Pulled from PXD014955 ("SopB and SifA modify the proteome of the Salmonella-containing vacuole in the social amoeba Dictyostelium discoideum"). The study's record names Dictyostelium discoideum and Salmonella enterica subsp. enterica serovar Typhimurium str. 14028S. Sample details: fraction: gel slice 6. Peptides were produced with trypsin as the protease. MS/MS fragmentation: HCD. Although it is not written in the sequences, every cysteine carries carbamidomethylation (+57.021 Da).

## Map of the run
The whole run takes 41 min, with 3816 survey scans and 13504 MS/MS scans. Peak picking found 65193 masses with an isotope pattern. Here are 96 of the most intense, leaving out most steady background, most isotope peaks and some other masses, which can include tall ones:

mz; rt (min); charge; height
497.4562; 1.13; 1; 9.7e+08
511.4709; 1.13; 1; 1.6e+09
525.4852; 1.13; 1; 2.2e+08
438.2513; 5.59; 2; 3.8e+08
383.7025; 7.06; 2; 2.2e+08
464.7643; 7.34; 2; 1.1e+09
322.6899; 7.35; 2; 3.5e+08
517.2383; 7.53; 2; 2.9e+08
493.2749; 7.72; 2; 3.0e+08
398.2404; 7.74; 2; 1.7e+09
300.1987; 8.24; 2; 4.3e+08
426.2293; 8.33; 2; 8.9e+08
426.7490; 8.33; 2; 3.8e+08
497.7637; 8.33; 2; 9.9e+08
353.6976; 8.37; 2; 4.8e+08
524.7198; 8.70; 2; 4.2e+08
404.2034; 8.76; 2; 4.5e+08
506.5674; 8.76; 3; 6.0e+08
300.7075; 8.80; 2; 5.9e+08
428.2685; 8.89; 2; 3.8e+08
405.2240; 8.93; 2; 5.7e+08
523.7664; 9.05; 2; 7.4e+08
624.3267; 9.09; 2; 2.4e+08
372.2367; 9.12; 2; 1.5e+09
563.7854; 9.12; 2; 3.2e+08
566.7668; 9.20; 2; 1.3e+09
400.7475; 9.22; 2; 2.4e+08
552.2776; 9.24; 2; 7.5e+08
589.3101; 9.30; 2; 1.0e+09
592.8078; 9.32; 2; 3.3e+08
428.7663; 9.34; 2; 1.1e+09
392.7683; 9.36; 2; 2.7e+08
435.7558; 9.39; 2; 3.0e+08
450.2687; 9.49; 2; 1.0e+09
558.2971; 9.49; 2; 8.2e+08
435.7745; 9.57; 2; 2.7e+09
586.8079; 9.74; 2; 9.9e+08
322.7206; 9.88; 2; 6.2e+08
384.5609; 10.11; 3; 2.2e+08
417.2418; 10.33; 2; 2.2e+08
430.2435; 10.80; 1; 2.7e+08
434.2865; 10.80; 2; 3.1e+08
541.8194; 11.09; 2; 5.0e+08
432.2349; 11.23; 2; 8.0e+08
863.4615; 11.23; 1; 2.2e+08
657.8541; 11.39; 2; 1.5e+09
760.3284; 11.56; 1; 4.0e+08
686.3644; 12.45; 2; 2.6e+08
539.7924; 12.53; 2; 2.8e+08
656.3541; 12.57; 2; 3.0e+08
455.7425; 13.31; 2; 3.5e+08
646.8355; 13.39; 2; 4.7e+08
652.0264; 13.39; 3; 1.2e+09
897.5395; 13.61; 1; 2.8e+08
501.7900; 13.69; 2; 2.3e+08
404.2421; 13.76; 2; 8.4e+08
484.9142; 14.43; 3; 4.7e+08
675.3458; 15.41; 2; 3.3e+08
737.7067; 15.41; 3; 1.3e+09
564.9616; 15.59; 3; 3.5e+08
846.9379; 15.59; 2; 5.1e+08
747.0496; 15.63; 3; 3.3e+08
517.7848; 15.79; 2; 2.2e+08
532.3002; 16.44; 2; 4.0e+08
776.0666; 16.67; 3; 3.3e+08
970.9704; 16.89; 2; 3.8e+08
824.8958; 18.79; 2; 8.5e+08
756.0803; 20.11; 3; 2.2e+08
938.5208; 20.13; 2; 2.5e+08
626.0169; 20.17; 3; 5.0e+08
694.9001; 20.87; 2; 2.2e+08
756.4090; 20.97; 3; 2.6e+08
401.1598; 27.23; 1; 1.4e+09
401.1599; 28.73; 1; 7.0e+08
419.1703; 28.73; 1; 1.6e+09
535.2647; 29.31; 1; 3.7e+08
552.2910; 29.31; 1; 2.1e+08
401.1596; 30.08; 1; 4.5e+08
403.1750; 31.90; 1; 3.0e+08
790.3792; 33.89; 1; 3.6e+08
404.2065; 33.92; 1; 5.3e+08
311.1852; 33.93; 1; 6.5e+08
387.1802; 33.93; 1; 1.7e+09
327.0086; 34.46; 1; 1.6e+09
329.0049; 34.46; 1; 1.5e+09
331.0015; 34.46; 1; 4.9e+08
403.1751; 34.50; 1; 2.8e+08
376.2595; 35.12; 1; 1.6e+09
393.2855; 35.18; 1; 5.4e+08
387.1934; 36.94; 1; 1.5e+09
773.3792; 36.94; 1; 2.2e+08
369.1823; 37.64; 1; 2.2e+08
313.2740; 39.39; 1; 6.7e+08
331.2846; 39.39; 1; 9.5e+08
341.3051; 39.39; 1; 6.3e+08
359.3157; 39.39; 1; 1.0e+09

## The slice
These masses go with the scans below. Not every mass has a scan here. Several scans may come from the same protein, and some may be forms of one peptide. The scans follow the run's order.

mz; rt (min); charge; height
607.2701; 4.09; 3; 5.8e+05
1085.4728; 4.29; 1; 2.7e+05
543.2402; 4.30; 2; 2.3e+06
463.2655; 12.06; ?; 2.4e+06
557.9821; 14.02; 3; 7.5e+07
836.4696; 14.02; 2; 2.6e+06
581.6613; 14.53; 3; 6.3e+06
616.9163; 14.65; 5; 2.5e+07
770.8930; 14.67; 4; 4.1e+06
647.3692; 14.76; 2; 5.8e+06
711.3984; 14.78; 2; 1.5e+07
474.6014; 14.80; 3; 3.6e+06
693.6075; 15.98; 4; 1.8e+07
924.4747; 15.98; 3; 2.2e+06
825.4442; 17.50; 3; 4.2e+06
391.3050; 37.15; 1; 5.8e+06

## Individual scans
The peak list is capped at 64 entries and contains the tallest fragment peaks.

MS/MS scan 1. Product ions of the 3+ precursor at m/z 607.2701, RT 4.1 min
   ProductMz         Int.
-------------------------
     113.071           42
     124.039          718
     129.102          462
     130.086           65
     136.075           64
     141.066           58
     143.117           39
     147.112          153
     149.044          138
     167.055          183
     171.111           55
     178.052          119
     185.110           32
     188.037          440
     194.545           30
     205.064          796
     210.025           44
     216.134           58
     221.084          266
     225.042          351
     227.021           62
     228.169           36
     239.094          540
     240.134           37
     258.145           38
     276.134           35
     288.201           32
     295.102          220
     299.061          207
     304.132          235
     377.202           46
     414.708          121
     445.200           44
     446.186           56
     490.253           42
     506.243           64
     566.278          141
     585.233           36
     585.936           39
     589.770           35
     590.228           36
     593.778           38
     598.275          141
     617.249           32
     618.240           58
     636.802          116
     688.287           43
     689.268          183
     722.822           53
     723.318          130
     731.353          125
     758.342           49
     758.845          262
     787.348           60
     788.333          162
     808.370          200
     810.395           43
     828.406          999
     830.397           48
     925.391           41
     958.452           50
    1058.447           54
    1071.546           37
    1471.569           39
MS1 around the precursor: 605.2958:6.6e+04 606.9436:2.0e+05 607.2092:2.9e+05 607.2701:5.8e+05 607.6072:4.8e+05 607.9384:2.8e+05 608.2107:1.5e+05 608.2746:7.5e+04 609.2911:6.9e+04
Assignments:
- 147.112: y1 +K
- 377.202: y3 +TE
- 506.243: y4 +E
- 731.353: y6 +PQ
- 828.406: y7 +P
- 414.708: y7++
- 1058.447: y9 +N[Deamidated]D
- 593.778: y10++ +K
- 723.318: y13++ +GDS
- 758.845: y14++ +A
- 808.370: y15++ +V
- 205.064: b2 +GM[Oxidation]
- 304.132: b3 +V
- 129.102: y1-H2O
- 130.086: y1-NH3
- 258.145: y2-H2O
- 810.395: y7-H2O
- 141.066: b2-CH4SO
- 240.134: b3-CH4SO
- 585.233: b12-NH3++
- 276.134: a3
- 585.936: precursor-CH4SO+++
- 446.186: int DSKN[Deamidated]
Peptide candidates:
- GM[Oxidation]VAGDSKN[Deamidated]DPPQETEK [0.95]

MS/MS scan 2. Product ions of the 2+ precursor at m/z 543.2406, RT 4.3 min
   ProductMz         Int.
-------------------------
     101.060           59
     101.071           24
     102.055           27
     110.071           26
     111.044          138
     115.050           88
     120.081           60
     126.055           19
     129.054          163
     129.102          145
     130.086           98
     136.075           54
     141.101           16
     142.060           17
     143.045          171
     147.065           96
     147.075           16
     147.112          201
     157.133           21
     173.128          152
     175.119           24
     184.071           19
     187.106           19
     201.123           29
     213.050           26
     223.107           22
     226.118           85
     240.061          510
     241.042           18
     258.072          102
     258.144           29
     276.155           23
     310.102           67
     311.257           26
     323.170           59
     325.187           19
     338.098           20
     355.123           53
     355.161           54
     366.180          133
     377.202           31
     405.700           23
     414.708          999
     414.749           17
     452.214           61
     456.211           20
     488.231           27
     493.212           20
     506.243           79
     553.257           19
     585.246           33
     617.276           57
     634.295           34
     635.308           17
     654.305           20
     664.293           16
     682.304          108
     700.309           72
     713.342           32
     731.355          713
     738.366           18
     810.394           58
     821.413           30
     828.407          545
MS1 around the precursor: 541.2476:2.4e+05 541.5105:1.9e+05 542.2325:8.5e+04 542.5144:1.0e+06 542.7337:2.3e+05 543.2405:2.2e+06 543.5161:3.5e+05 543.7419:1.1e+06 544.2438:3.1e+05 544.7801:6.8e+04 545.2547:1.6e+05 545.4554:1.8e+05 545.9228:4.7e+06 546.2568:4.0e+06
Against scan 1, the neutral mass is about 734.32 Da lighter. Recurring here: scan 1's y1, y3, y4, y6, y7 and y7++.
Assignments:
- 147.112: y1 +K
- 276.155: y2 +E
- 377.202: y3 +T
- 506.243: y4 +E
- 731.355: y6 +PQ
- 366.180: y6++
- 828.407: y7 +P
- 414.708: y7++
- 143.045: b1 +[Formyl]-N
- 258.072: b2 +D
- 355.123: b3 +P
- 129.102: y1-H2O
- 130.086: y1-NH3
- 258.144: y2-H2O
- 488.231: y4-H2O
- 617.276: y5-NH3
- 713.342: y6-H2O
- 810.394: y7-H2O
- 405.700: y7-H2O++
- 240.061: b2-H2O
- 241.042: b2-NH3
- 338.098: b3-NH3
- 115.050: a1
- 226.118: int PQ
- 323.170: int PPQ
- 355.161: int PQE
- 452.214: int PPQE
- 456.211: int PQET
- 553.257: int PPQET
- 585.246: int PQETE
- 682.304: int PPQETE
- 101.071: immonium Q
- 102.055: immonium E
Peptide candidates:
- [Formyl]-NDPPQETEK [0.85]

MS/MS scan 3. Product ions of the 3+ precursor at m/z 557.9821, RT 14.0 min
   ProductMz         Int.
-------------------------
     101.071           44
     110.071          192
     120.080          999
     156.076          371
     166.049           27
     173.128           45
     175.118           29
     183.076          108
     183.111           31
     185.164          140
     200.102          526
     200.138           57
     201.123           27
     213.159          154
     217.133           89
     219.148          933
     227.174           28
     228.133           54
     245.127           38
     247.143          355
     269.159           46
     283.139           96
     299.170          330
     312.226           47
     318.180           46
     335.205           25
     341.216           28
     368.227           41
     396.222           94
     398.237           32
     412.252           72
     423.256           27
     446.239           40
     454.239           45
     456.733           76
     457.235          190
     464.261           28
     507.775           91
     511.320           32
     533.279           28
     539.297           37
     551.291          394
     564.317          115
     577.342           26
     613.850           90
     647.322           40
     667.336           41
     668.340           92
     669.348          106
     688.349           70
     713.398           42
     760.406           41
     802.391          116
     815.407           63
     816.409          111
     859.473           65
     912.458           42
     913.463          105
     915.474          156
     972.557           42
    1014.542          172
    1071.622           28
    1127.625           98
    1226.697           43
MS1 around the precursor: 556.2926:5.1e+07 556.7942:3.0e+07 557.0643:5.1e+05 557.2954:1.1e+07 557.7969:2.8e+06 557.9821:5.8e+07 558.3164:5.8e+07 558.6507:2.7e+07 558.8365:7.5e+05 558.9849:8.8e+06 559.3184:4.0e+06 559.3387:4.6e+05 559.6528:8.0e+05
Assignments:
- 156.076: y1 +H
- 269.159: y2 +I
- 454.239: y4 +GQ
- 551.291: y5 +P
- 688.349: y6 +H
- 802.391: y7 +N
- 915.474: y8 +L
- 1014.542: y9 +V
- 507.775: y9++
- 1127.625: y10 +I
- 564.317: y10++
- 1226.697: y11 +V
- 613.850: y11++
- 713.398: y13++ +AQ
- 247.143: b2 +FV
- 318.180: b3 +A
- 446.239: b4 +Q
- 219.148: a2
- 185.164: int VI-CO
- 200.102: int AQ
- 200.138: int QV-CO
- 213.159: int VI
- 228.133: int QV
- 283.139: int PGQ
- 299.170: int VAQ
- 312.226: int VIV
- 341.216: int QVI
- 396.222: int PGQI
- 398.237: int VAQV
- 412.252: int AQVI
- 464.261: int VLNH
- 101.071: immonium Q
- 110.071: immonium H
- 120.080: immonium F
Peptide candidates:
- FVAQVIVLNHPGQIH [0.99]

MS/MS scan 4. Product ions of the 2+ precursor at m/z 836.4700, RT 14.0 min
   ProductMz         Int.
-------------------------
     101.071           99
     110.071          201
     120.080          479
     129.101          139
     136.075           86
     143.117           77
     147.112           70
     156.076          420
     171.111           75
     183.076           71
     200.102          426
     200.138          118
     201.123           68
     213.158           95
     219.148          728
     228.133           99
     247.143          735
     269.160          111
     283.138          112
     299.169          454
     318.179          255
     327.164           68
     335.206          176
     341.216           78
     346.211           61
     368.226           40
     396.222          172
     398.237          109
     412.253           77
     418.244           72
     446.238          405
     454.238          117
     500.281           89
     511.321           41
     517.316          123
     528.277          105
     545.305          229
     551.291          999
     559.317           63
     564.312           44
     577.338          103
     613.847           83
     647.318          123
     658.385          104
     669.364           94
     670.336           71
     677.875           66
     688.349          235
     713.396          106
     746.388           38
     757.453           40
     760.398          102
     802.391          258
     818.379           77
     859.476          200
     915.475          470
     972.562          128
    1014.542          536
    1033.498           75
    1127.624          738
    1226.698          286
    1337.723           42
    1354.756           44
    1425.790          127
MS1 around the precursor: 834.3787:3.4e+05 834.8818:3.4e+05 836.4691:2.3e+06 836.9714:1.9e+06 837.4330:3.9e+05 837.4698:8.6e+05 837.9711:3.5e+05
Same neutral mass as scan 3, at another charge and at about the same time. Shared peaks include scan 3's y7, y8, y9, y10, y10++, y11, y11++ and y13++.
Assignments:
- 156.076: y1 +H
- 269.160: y2 +I
- 454.238: y4 +GQ
- 551.291: y5 +P
- 688.349: y6 +H
- 802.391: y7 +N
- 915.475: y8 +L
- 1014.542: y9 +V
- 1127.624: y10 +I
- 564.312: y10++
- 1226.698: y11 +V
- 613.847: y11++
- 1354.756: y12 +Q
- 677.875: y12++
- 1425.790: y13 +A
- 713.396: y13++
- 247.143: b2 +FV
- 318.179: b3 +A
- 446.238: b4 +Q
- 545.305: b5 +V
- 658.385: b6 +I
- 757.453: b7 +V
- 1337.723: y12-NH3
- 669.364: y12-NH3++
- 528.277: b5-NH3
- 219.148: a2
- 418.244: a4
- 143.117: int VA-CO
- 171.111: int VA
- 200.102: int AQ
- 200.138: int QV-CO
- 213.158: int VI
- 228.133: int QV
- 283.138: int PGQ
- 299.169: int VAQ
- 341.216: int QVI
- 396.222: int PGQI
- 398.237: int VAQV
- 412.253: int AQVI
- 101.071: immonium Q
- 110.071: immonium H
- 120.080: immonium F
Peptide candidates:
- FVAQVIVLNHPGQIH [0.99]

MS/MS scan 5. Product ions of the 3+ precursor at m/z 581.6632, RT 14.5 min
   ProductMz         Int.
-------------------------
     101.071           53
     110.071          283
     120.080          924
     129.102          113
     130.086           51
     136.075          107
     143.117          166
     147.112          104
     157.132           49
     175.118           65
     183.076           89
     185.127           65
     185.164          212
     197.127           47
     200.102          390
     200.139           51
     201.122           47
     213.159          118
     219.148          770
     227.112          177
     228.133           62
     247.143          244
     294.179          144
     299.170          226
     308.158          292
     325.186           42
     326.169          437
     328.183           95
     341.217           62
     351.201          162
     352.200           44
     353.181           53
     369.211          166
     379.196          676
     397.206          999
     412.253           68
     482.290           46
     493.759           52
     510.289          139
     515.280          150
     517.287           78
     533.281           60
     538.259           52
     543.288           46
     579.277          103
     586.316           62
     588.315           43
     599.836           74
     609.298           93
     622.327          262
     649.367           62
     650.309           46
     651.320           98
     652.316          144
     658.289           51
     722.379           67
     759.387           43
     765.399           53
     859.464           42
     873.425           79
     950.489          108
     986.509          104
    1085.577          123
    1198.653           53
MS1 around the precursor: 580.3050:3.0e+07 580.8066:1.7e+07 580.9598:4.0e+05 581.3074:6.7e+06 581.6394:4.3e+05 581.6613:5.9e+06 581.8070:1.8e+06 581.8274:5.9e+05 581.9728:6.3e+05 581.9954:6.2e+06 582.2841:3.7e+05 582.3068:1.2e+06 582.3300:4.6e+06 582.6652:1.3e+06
Relative to scan 4, this peptide measures about 71.04 Da heavier. The peaks in common include that scan's b2. Moved by the same mass: scan 4's y1 to 227.112 (y2 here), y5 to 622.327 (y6 here), y6 to 759.387 (y7 here), y7 to 873.425 (y8 here), y8 to 986.509 (y9 here).
Assignments:
- 227.112: y2 +HA
- 622.327: y6
- 759.387: y7 +H
- 873.425: y8 +N
- 986.509: y9 +L
- 493.759: y9++
- 1085.577: y10 +V
- 543.288: y10++
- 1198.653: y11 +I
- 599.836: y11++
- 649.367: y12++ +V
- 247.143: b2 +FV
- 219.148: a2
- 299.170: int VAQ
- 341.217: int QVI
- 412.253: int AQVI
- 533.281: int PGQIH
- 101.071: immonium Q
- 110.071: immonium H
- 120.080: immonium F
Peptide candidates:
- FVAQVIVLNHPGQIHA [0.99]

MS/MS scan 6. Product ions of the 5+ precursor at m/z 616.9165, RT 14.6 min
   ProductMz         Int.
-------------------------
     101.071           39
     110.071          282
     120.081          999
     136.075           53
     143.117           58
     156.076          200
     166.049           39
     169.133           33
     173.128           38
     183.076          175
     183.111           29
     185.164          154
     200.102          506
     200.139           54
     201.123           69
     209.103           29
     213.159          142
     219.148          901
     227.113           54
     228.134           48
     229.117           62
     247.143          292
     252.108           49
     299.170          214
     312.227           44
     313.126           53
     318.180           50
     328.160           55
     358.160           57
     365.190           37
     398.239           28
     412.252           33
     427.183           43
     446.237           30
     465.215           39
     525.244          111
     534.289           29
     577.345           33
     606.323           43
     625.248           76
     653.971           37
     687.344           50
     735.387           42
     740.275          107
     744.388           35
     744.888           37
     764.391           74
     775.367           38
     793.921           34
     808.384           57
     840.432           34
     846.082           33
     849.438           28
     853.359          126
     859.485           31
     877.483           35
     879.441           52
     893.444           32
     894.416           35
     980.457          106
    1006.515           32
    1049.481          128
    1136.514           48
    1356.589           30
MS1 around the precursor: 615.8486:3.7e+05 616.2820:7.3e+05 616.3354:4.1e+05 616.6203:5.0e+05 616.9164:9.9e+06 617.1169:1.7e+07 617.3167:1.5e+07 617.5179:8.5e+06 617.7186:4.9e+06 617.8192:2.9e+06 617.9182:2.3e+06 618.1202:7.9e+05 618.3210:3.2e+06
Against scan 4, the neutral mass is about 1408.62 Da heavier. Shared peaks include that scan's b2, b3, b4 and y1.
Assignments:
- 156.076: y1 +H
- 227.113: y2 +A
- 328.160: y3 +T
- 465.215: y4 +H
- 625.248: y5 +C
- 313.126: y5++
- 740.275: y6 +D
- 853.359: y7 +L
- 427.183: y7++
- 1049.481: y9 +PV
- 525.244: y9++
- 1136.514: y10 +S
- 1356.589: y12 +GY
- 980.457: y18++
- 653.971: y18+++
- 775.367: y21+++ +LNH
- 808.384: y22+++ +V
- 846.082: y23+++ +I
- 247.143: b2 +FV
- 318.180: b3 +A
- 446.237: b4 +Q
- 209.103: y2-H2O
- 894.416: y16-H2O++
- 219.148: a2
- 185.164: int VI-CO
- 200.102: int AQ
- 200.139: int QV-CO
- 201.123: int LD-CO
- 213.159: int VI
- 228.134: int QV
- 229.117: int LD
- 252.108: int NH
- 299.170: int VAQ
- 312.227: int VIV
- 365.190: int LNH
- 398.239: int VAQV
- 412.252: int AQVI
- 101.071: immonium Q
- 110.071: immonium H
- 120.081: immonium F
- 136.075: immonium Y
Peptide candidates:
- FVAQVIVLNHPGQIHAGYSPVLDCHTAH [0.99]

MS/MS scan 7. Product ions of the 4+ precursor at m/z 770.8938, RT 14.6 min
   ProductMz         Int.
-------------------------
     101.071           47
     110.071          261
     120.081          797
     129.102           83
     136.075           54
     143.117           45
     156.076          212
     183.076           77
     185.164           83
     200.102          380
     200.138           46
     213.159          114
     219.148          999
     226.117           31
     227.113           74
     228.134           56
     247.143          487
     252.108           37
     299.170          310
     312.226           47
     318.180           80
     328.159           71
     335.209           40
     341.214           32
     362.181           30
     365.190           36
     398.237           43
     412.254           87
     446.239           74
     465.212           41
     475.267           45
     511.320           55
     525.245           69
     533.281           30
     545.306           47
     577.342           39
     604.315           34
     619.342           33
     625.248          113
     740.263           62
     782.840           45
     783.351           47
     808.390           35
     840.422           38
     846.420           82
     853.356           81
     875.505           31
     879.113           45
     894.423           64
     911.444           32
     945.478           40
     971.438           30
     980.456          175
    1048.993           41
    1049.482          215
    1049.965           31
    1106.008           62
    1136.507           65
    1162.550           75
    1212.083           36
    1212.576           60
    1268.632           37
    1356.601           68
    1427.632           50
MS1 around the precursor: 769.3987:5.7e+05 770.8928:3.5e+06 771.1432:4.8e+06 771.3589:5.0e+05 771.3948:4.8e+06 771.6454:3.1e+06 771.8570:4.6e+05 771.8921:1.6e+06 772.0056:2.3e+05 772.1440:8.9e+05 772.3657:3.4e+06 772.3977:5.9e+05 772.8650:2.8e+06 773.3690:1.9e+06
Same neutral mass as scan 6, at another charge and at about the same time. Recurring here: that scan's y5, y7, y9, y9++, y10, y12, y18++ and y22+++.
Assignments:
- 156.076: y1 +H
- 227.113: y2 +A
- 328.159: y3 +T
- 625.248: y5 +CH
- 853.356: y7 +LD
- 1049.482: y9 +PV
- 525.245: y9++
- 1136.507: y10 +S
- 1356.601: y12 +GY
- 1427.632: y13 +A
- 782.840: y14++ +H
- 980.456: y18++
- 1048.993: y19++ +H
- 1106.008: y20++ +N
- 1162.550: y21++ +L
- 1212.083: y22++ +V
- 808.390: y22+++
- 1268.632: y23++ +I
- 879.113: y24+++ +V
- 945.478: y26+++ +AQ
- 247.143: b2 +FV
- 318.180: b3 +A
- 446.239: b4 +Q
- 545.306: b5 +V
- 894.423: y16-H2O++
- 219.148: a2
- 185.164: int VI-CO
- 200.102: int AQ
- 200.138: int QV-CO
- 213.159: int VI
- 228.134: int QV
- 252.108: int NH
- 299.170: int VAQ
- 312.226: int VIV
- 365.190: int LNH
- 398.237: int VAQV
- 412.254: int AQVI
- 533.281: int PGQIH
- 604.315: int PGQIHA
- 101.071: immonium Q
- 110.071: immonium H
- 120.081: immonium F
- 136.075: immonium Y
- 1212.576: y22++ isotope
Peptide candidates:
- FVAQVIVLNHPGQIHAGYSPVLDCHTAH [0.99]

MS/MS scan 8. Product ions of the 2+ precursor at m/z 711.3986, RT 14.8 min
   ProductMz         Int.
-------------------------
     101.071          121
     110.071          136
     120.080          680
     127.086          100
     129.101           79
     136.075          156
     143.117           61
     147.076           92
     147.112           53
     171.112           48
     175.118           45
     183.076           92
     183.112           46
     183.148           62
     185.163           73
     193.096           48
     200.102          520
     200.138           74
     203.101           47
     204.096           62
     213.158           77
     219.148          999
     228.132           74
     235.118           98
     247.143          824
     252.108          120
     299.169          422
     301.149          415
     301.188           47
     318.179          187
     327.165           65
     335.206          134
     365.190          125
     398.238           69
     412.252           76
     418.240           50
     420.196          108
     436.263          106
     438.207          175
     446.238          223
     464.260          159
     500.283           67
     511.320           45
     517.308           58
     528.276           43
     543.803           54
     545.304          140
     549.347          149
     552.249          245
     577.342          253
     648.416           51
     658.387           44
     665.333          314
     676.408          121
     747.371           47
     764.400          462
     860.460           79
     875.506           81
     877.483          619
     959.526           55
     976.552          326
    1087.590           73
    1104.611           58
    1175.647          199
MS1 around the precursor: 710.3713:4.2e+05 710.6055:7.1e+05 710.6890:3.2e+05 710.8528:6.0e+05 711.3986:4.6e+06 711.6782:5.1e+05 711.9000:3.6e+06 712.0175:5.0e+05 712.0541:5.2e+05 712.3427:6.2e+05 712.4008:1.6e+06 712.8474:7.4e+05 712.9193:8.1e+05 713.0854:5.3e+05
Relative to scan 3, the neutral mass is about 250.14 Da lighter. Recurring here: scan 3's b2, b3 and b4. Moved by the same mass: that scan's y4 to 204.096 (y2 here), y5 to 301.149 (y3 here), y6 to 438.207 (y4 here), y7 to 552.249 (y5 here), y8 to 665.333 (y6 here).
Assignments:
- 147.076: y1 +Q
- 204.096: y2 +G
- 301.149: y3 +P
- 438.207: y4 +H
- 552.249: y5 +N
- 665.333: y6 +L
- 764.400: y7 +V
- 877.483: y8 +I
- 976.552: y9 +V
- 1104.611: y10 +Q
- 1175.647: y11 +A
- 247.143: b2 +FV
- 318.179: b3 +A
- 446.238: b4 +Q
- 545.304: b5 +V
- 658.387: b6 +I
- 420.196: y4-H2O
- 747.371: y7-NH3
- 860.460: y8-NH3
- 959.526: y9-NH3
- 1087.590: y10-NH3
- 528.276: b5-NH3
- 219.148: a2
- 418.240: a4
- 517.308: a5
- 143.117: int VA-CO
- 171.112: int VA
- 185.163: int VI-CO
- 200.102: int AQ
- 200.138: int QV-CO
- 213.158: int VI
- 228.132: int QV
- 235.118: int HP
- 252.108: int NH
- 299.169: int VAQ
- 365.190: int LNH
- 398.238: int VAQV
- 412.252: int AQVI
- 464.260: int VLNH
- 101.071: immonium Q
- 110.071: immonium H
- 120.080: immonium F
Peptide candidates:
- FVAQVIVLNHPGQ [0.99]

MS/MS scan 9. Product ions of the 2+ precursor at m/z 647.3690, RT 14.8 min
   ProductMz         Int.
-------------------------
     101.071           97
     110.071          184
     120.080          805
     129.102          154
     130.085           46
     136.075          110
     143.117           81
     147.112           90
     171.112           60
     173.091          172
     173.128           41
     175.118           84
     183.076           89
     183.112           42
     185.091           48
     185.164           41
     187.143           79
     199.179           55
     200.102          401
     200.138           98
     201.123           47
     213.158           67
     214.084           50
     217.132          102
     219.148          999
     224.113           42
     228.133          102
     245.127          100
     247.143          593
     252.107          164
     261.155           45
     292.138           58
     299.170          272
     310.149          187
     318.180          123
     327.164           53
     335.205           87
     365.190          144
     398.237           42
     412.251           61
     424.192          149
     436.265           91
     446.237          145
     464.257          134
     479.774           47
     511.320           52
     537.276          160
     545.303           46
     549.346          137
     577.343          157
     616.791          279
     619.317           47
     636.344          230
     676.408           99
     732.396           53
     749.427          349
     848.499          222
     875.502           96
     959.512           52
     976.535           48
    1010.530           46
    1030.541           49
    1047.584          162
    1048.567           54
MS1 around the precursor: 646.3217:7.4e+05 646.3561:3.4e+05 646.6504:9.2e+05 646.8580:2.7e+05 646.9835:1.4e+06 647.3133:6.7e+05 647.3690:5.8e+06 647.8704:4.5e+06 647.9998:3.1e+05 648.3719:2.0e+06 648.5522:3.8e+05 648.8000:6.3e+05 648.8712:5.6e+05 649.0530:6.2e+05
Compared with scan 8, this peptide measures about 128.06 Da lighter. The two peak together, so the shorter may have broken off the longer in the ion source. The peaks in common include that scan's b2, b3, b4 and b5. Moved by the same mass: scan 8's y3 to 173.091 (y2 here), y4 to 310.149 (y3 here), y5 to 424.192 (y4 here), y6 to 537.276 (y5 here), y7 to 636.344 (y6 here).
Assignments:
- 173.091: y2 +PG
- 310.149: y3 +H
- 424.192: y4 +N
- 537.276: y5 +L
- 636.344: y6 +V
- 749.427: y7 +I
- 848.499: y8 +V
- 1047.584: y10 +AQ
- 247.143: b2 +FV
- 318.180: b3 +A
- 446.237: b4 +Q
- 545.303: b5 +V
- 292.138: y3-H2O
- 619.317: y6-NH3
- 732.396: y7-NH3
- 219.148: a2
- 143.117: int VA-CO
- 171.112: int VA
- 185.164: int VI-CO
- 200.102: int AQ
- 200.138: int QV-CO
- 213.158: int VI
- 224.113: int NH-CO
- 228.133: int QV
- 252.107: int NH
- 299.170: int VAQ
- 365.190: int LNH
- 398.237: int VAQV
- 412.251: int AQVI
- 464.257: int VLNH
- 101.071: immonium Q
- 110.071: immonium H
- 120.080: immonium F
Peptide candidates:
- FVAQVIVLNHPG [0.99]

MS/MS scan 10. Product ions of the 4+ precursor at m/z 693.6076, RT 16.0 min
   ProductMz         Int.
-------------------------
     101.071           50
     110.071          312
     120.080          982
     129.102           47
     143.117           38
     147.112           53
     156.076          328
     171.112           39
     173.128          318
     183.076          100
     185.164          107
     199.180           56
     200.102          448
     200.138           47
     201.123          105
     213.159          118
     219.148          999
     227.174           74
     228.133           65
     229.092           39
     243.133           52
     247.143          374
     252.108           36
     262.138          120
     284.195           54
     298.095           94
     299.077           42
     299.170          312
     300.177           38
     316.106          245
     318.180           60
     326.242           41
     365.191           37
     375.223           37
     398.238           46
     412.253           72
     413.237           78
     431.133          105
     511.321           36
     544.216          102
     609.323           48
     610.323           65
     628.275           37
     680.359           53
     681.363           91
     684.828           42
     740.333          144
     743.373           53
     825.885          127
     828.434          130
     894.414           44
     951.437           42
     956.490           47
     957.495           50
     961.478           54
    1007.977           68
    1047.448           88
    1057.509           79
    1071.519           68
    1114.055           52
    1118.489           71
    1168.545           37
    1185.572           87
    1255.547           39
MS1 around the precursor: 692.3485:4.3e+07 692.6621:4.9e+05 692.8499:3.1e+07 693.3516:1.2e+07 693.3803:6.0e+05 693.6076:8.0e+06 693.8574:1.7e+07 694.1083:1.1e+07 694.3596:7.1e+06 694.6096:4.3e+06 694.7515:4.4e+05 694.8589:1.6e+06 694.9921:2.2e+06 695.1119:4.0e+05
Against scan 7, this peptide measures about 309.14 Da lighter. The peaks in common include scan 7's b2, b3 and y1. Shifted by that mass: scan 7's y5 to 316.106 (y2 here), y7 to 544.216 (y4 here), y9 to 740.333 (y6 here), y12 to 1047.448 (y9 here), y13 to 1118.489 (y10 here).
Assignments:
- 156.076: y1 +H
- 316.106: y2 +C
- 431.133: y3 +D
- 544.216: y4 +L
- 740.333: y6 +PV
- 1047.448: y9 +GYS
- 1118.489: y10 +A
- 1255.547: y11 +H
- 628.275: y11++
- 825.885: y15++
- 894.414: y16++ +H
- 951.437: y17++ +N
- 1007.977: y18++ +L
- 1057.509: y19++ +V
- 1114.055: y20++ +I
- 247.143: b2 +FV
- 318.180: b3 +A
- 298.095: y2-H2O
- 219.148: a2
- 143.117: int VA-CO
- 171.112: int VA
- 185.164: int VI-CO
- 200.102: int AQ
- 200.138: int QV-CO
- 213.159: int VI
- 228.133: int QV
- 252.108: int NH
- 299.170: int VAQ
- 326.242: int IVL
- 365.191: int LNH
- 398.238: int VAQV
- 412.253: int AQVI
- 101.071: immonium Q
- 110.071: immonium H
- 120.080: immonium F
Peptide candidates:
- FVAQVIVLNHPGQIHAGYSPVLDCH [0.99]

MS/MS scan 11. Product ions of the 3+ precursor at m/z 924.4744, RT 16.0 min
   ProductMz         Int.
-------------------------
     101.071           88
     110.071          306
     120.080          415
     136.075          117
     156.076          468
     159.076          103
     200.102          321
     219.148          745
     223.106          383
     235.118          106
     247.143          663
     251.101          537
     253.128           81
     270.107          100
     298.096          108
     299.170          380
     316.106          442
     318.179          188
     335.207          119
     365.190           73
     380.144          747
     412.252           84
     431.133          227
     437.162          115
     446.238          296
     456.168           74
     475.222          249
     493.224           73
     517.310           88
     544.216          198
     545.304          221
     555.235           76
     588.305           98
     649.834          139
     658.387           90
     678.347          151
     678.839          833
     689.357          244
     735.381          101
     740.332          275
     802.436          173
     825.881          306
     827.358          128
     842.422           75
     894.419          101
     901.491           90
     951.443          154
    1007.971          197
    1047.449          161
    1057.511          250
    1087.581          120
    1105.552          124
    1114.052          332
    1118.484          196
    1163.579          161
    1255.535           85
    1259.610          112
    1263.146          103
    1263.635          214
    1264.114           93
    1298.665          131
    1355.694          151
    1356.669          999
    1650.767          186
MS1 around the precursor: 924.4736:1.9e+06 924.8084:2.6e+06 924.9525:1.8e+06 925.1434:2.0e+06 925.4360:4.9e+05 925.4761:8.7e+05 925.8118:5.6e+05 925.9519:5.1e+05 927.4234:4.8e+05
The same neutral mass as scan 10, at another charge and at about the same time. Shared peaks include scan 10's y10, y11, y15++, y16++, y17++, y18++, y19++ and y20++.
Assignments:
- 156.076: y1 +H
- 316.106: y2 +C
- 431.133: y3 +D
- 544.216: y4 +L
- 740.332: y6 +PV
- 827.358: y7 +S
- 1047.449: y9 +GY
- 1118.484: y10 +A
- 1255.535: y11 +H
- 1650.767: y15
- 825.881: y15++
- 894.419: y16++ +H
- 951.443: y17++ +N
- 1007.971: y18++ +L
- 1057.511: y19++ +V
- 1114.052: y20++ +I
- 1163.579: y21++ +V
- 1263.146: y23++ +AQ
- 842.422: y23+++
- 247.143: b2 +FV
- 318.179: b3 +A
- 446.238: b4 +Q
- 545.304: b5 +V
- 658.387: b6 +I
- 298.096: y2-H2O
- 1105.552: y20-NH3++
- 219.148: a2
- 517.310: a5
- 200.102: int AQ
- 223.106: int YS-CO
- 235.118: int HP
- 251.101: int YS
- 299.170: int VAQ
- 365.190: int LNH
- 412.252: int AQVI
- 101.071: immonium Q
- 110.071: immonium H
- 120.080: immonium F
- 136.075: immonium Y
Peptide candidates:
- FVAQVIVLNHPGQIHAGYSPVLDCH [0.99]

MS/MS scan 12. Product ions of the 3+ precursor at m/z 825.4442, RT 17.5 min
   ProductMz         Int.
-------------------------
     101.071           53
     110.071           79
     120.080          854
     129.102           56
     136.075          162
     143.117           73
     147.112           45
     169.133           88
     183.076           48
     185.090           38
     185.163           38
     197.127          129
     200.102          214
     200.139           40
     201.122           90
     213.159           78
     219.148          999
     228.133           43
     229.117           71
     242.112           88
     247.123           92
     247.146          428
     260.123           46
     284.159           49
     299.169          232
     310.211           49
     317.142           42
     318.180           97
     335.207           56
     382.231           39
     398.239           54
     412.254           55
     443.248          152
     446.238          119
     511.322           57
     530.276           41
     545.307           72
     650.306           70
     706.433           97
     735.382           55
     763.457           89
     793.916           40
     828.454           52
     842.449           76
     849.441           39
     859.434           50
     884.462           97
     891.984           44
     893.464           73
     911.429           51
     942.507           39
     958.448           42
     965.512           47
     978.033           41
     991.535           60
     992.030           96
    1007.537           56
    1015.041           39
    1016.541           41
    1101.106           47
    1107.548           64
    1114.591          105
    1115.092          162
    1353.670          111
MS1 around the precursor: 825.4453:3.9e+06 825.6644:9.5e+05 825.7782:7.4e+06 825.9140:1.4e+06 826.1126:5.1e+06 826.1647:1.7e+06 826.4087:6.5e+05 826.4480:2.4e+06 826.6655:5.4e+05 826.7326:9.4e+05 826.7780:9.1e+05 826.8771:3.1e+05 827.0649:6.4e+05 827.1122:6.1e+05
Relative to scan 10, this peptide measures about 297.09 Da lighter. Shared peaks include scan 10's b2 and b3. Shifted by that mass, divided by the ion's charge: that scan's y4 to 247.123 (y2 here), y6 to 443.248 (y4 here), y11 to 958.448 (y9 here), y18++ to 859.434 (y16++ here), y20++ to 965.512 (y18++ here).
Assignments:
- 247.123: y2 +LD
- 443.248: y4 +PV
- 530.276: y5 +S
- 958.448: y9
- 1353.670: y13
- 859.434: y16++ +LNH
- 965.512: y18++ +IV
- 1015.041: y19++ +V
- 247.146: b2 +FV
- 318.180: b3 +A
- 446.238: b4 +Q
- 545.307: b5 +V
- 1016.541: b19++
- 1114.591: b21++ +PV
- 229.117: y2-H2O
- 1007.537: b19-H2O++
- 219.148: a2
- 169.133: int PV-CO
- 185.090: int SP
- 185.163: int VI-CO
- 197.127: int PV
- 200.102: int AQ
- 200.139: int QV-CO
- 213.159: int VI
- 228.133: int QV
- 284.159: int SPV
- 299.169: int VAQ
- 310.211: int PVL
- 398.239: int VAQV
- 412.254: int AQVI
- 101.071: immonium Q
- 110.071: immonium H
- 120.080: immonium F
- 136.075: immonium Y
- 1115.092: b21++ isotope
Peptide candidates:
- FVAQVIVLNHPGQIHAGYSPVLD [0.90]

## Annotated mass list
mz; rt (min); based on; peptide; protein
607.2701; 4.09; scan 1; GM[Oxidation]VAGDSKN[Deamidated]DPPQETEK; eef1a1
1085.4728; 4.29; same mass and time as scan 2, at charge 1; [Formyl]-NDPPQETEK; eef1a1
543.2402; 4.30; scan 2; [Formyl]-NDPPQETEK; eef1a1
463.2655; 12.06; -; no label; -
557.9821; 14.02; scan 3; FVAQVIVLNHPGQIH; eef1a1
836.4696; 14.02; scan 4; FVAQVIVLNHPGQIH; eef1a1
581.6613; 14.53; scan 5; FVAQVIVLNHPGQIHA; eef1a1
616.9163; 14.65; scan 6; FVAQVIVLNHPGQIHAGYSPVLDCHTAH; eef1a1
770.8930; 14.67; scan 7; FVAQVIVLNHPGQIHAGYSPVLDCHTAH; eef1a1
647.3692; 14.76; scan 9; FVAQVIVLNHPG; eef1a1
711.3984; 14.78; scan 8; FVAQVIVLNHPGQ; eef1a1
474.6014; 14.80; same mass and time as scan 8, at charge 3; FVAQVIVLNHPGQ; eef1a1
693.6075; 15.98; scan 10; FVAQVIVLNHPGQIHAGYSPVLDCH; eef1a1
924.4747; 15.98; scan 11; FVAQVIVLNHPGQIHAGYSPVLDCH; eef1a1
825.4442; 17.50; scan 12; FVAQVIVLNHPGQIHAGYSPVLD; eef1a1
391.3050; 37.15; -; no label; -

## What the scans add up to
- Scans 1, 2, 3, 4, 5, 6, 7, 8, 9, 10, 11 and 12: 9 peptides of Elongation factor 1-alpha (eef1a1, P0CT31). These scans cover residues 311-355 of its 453 residues.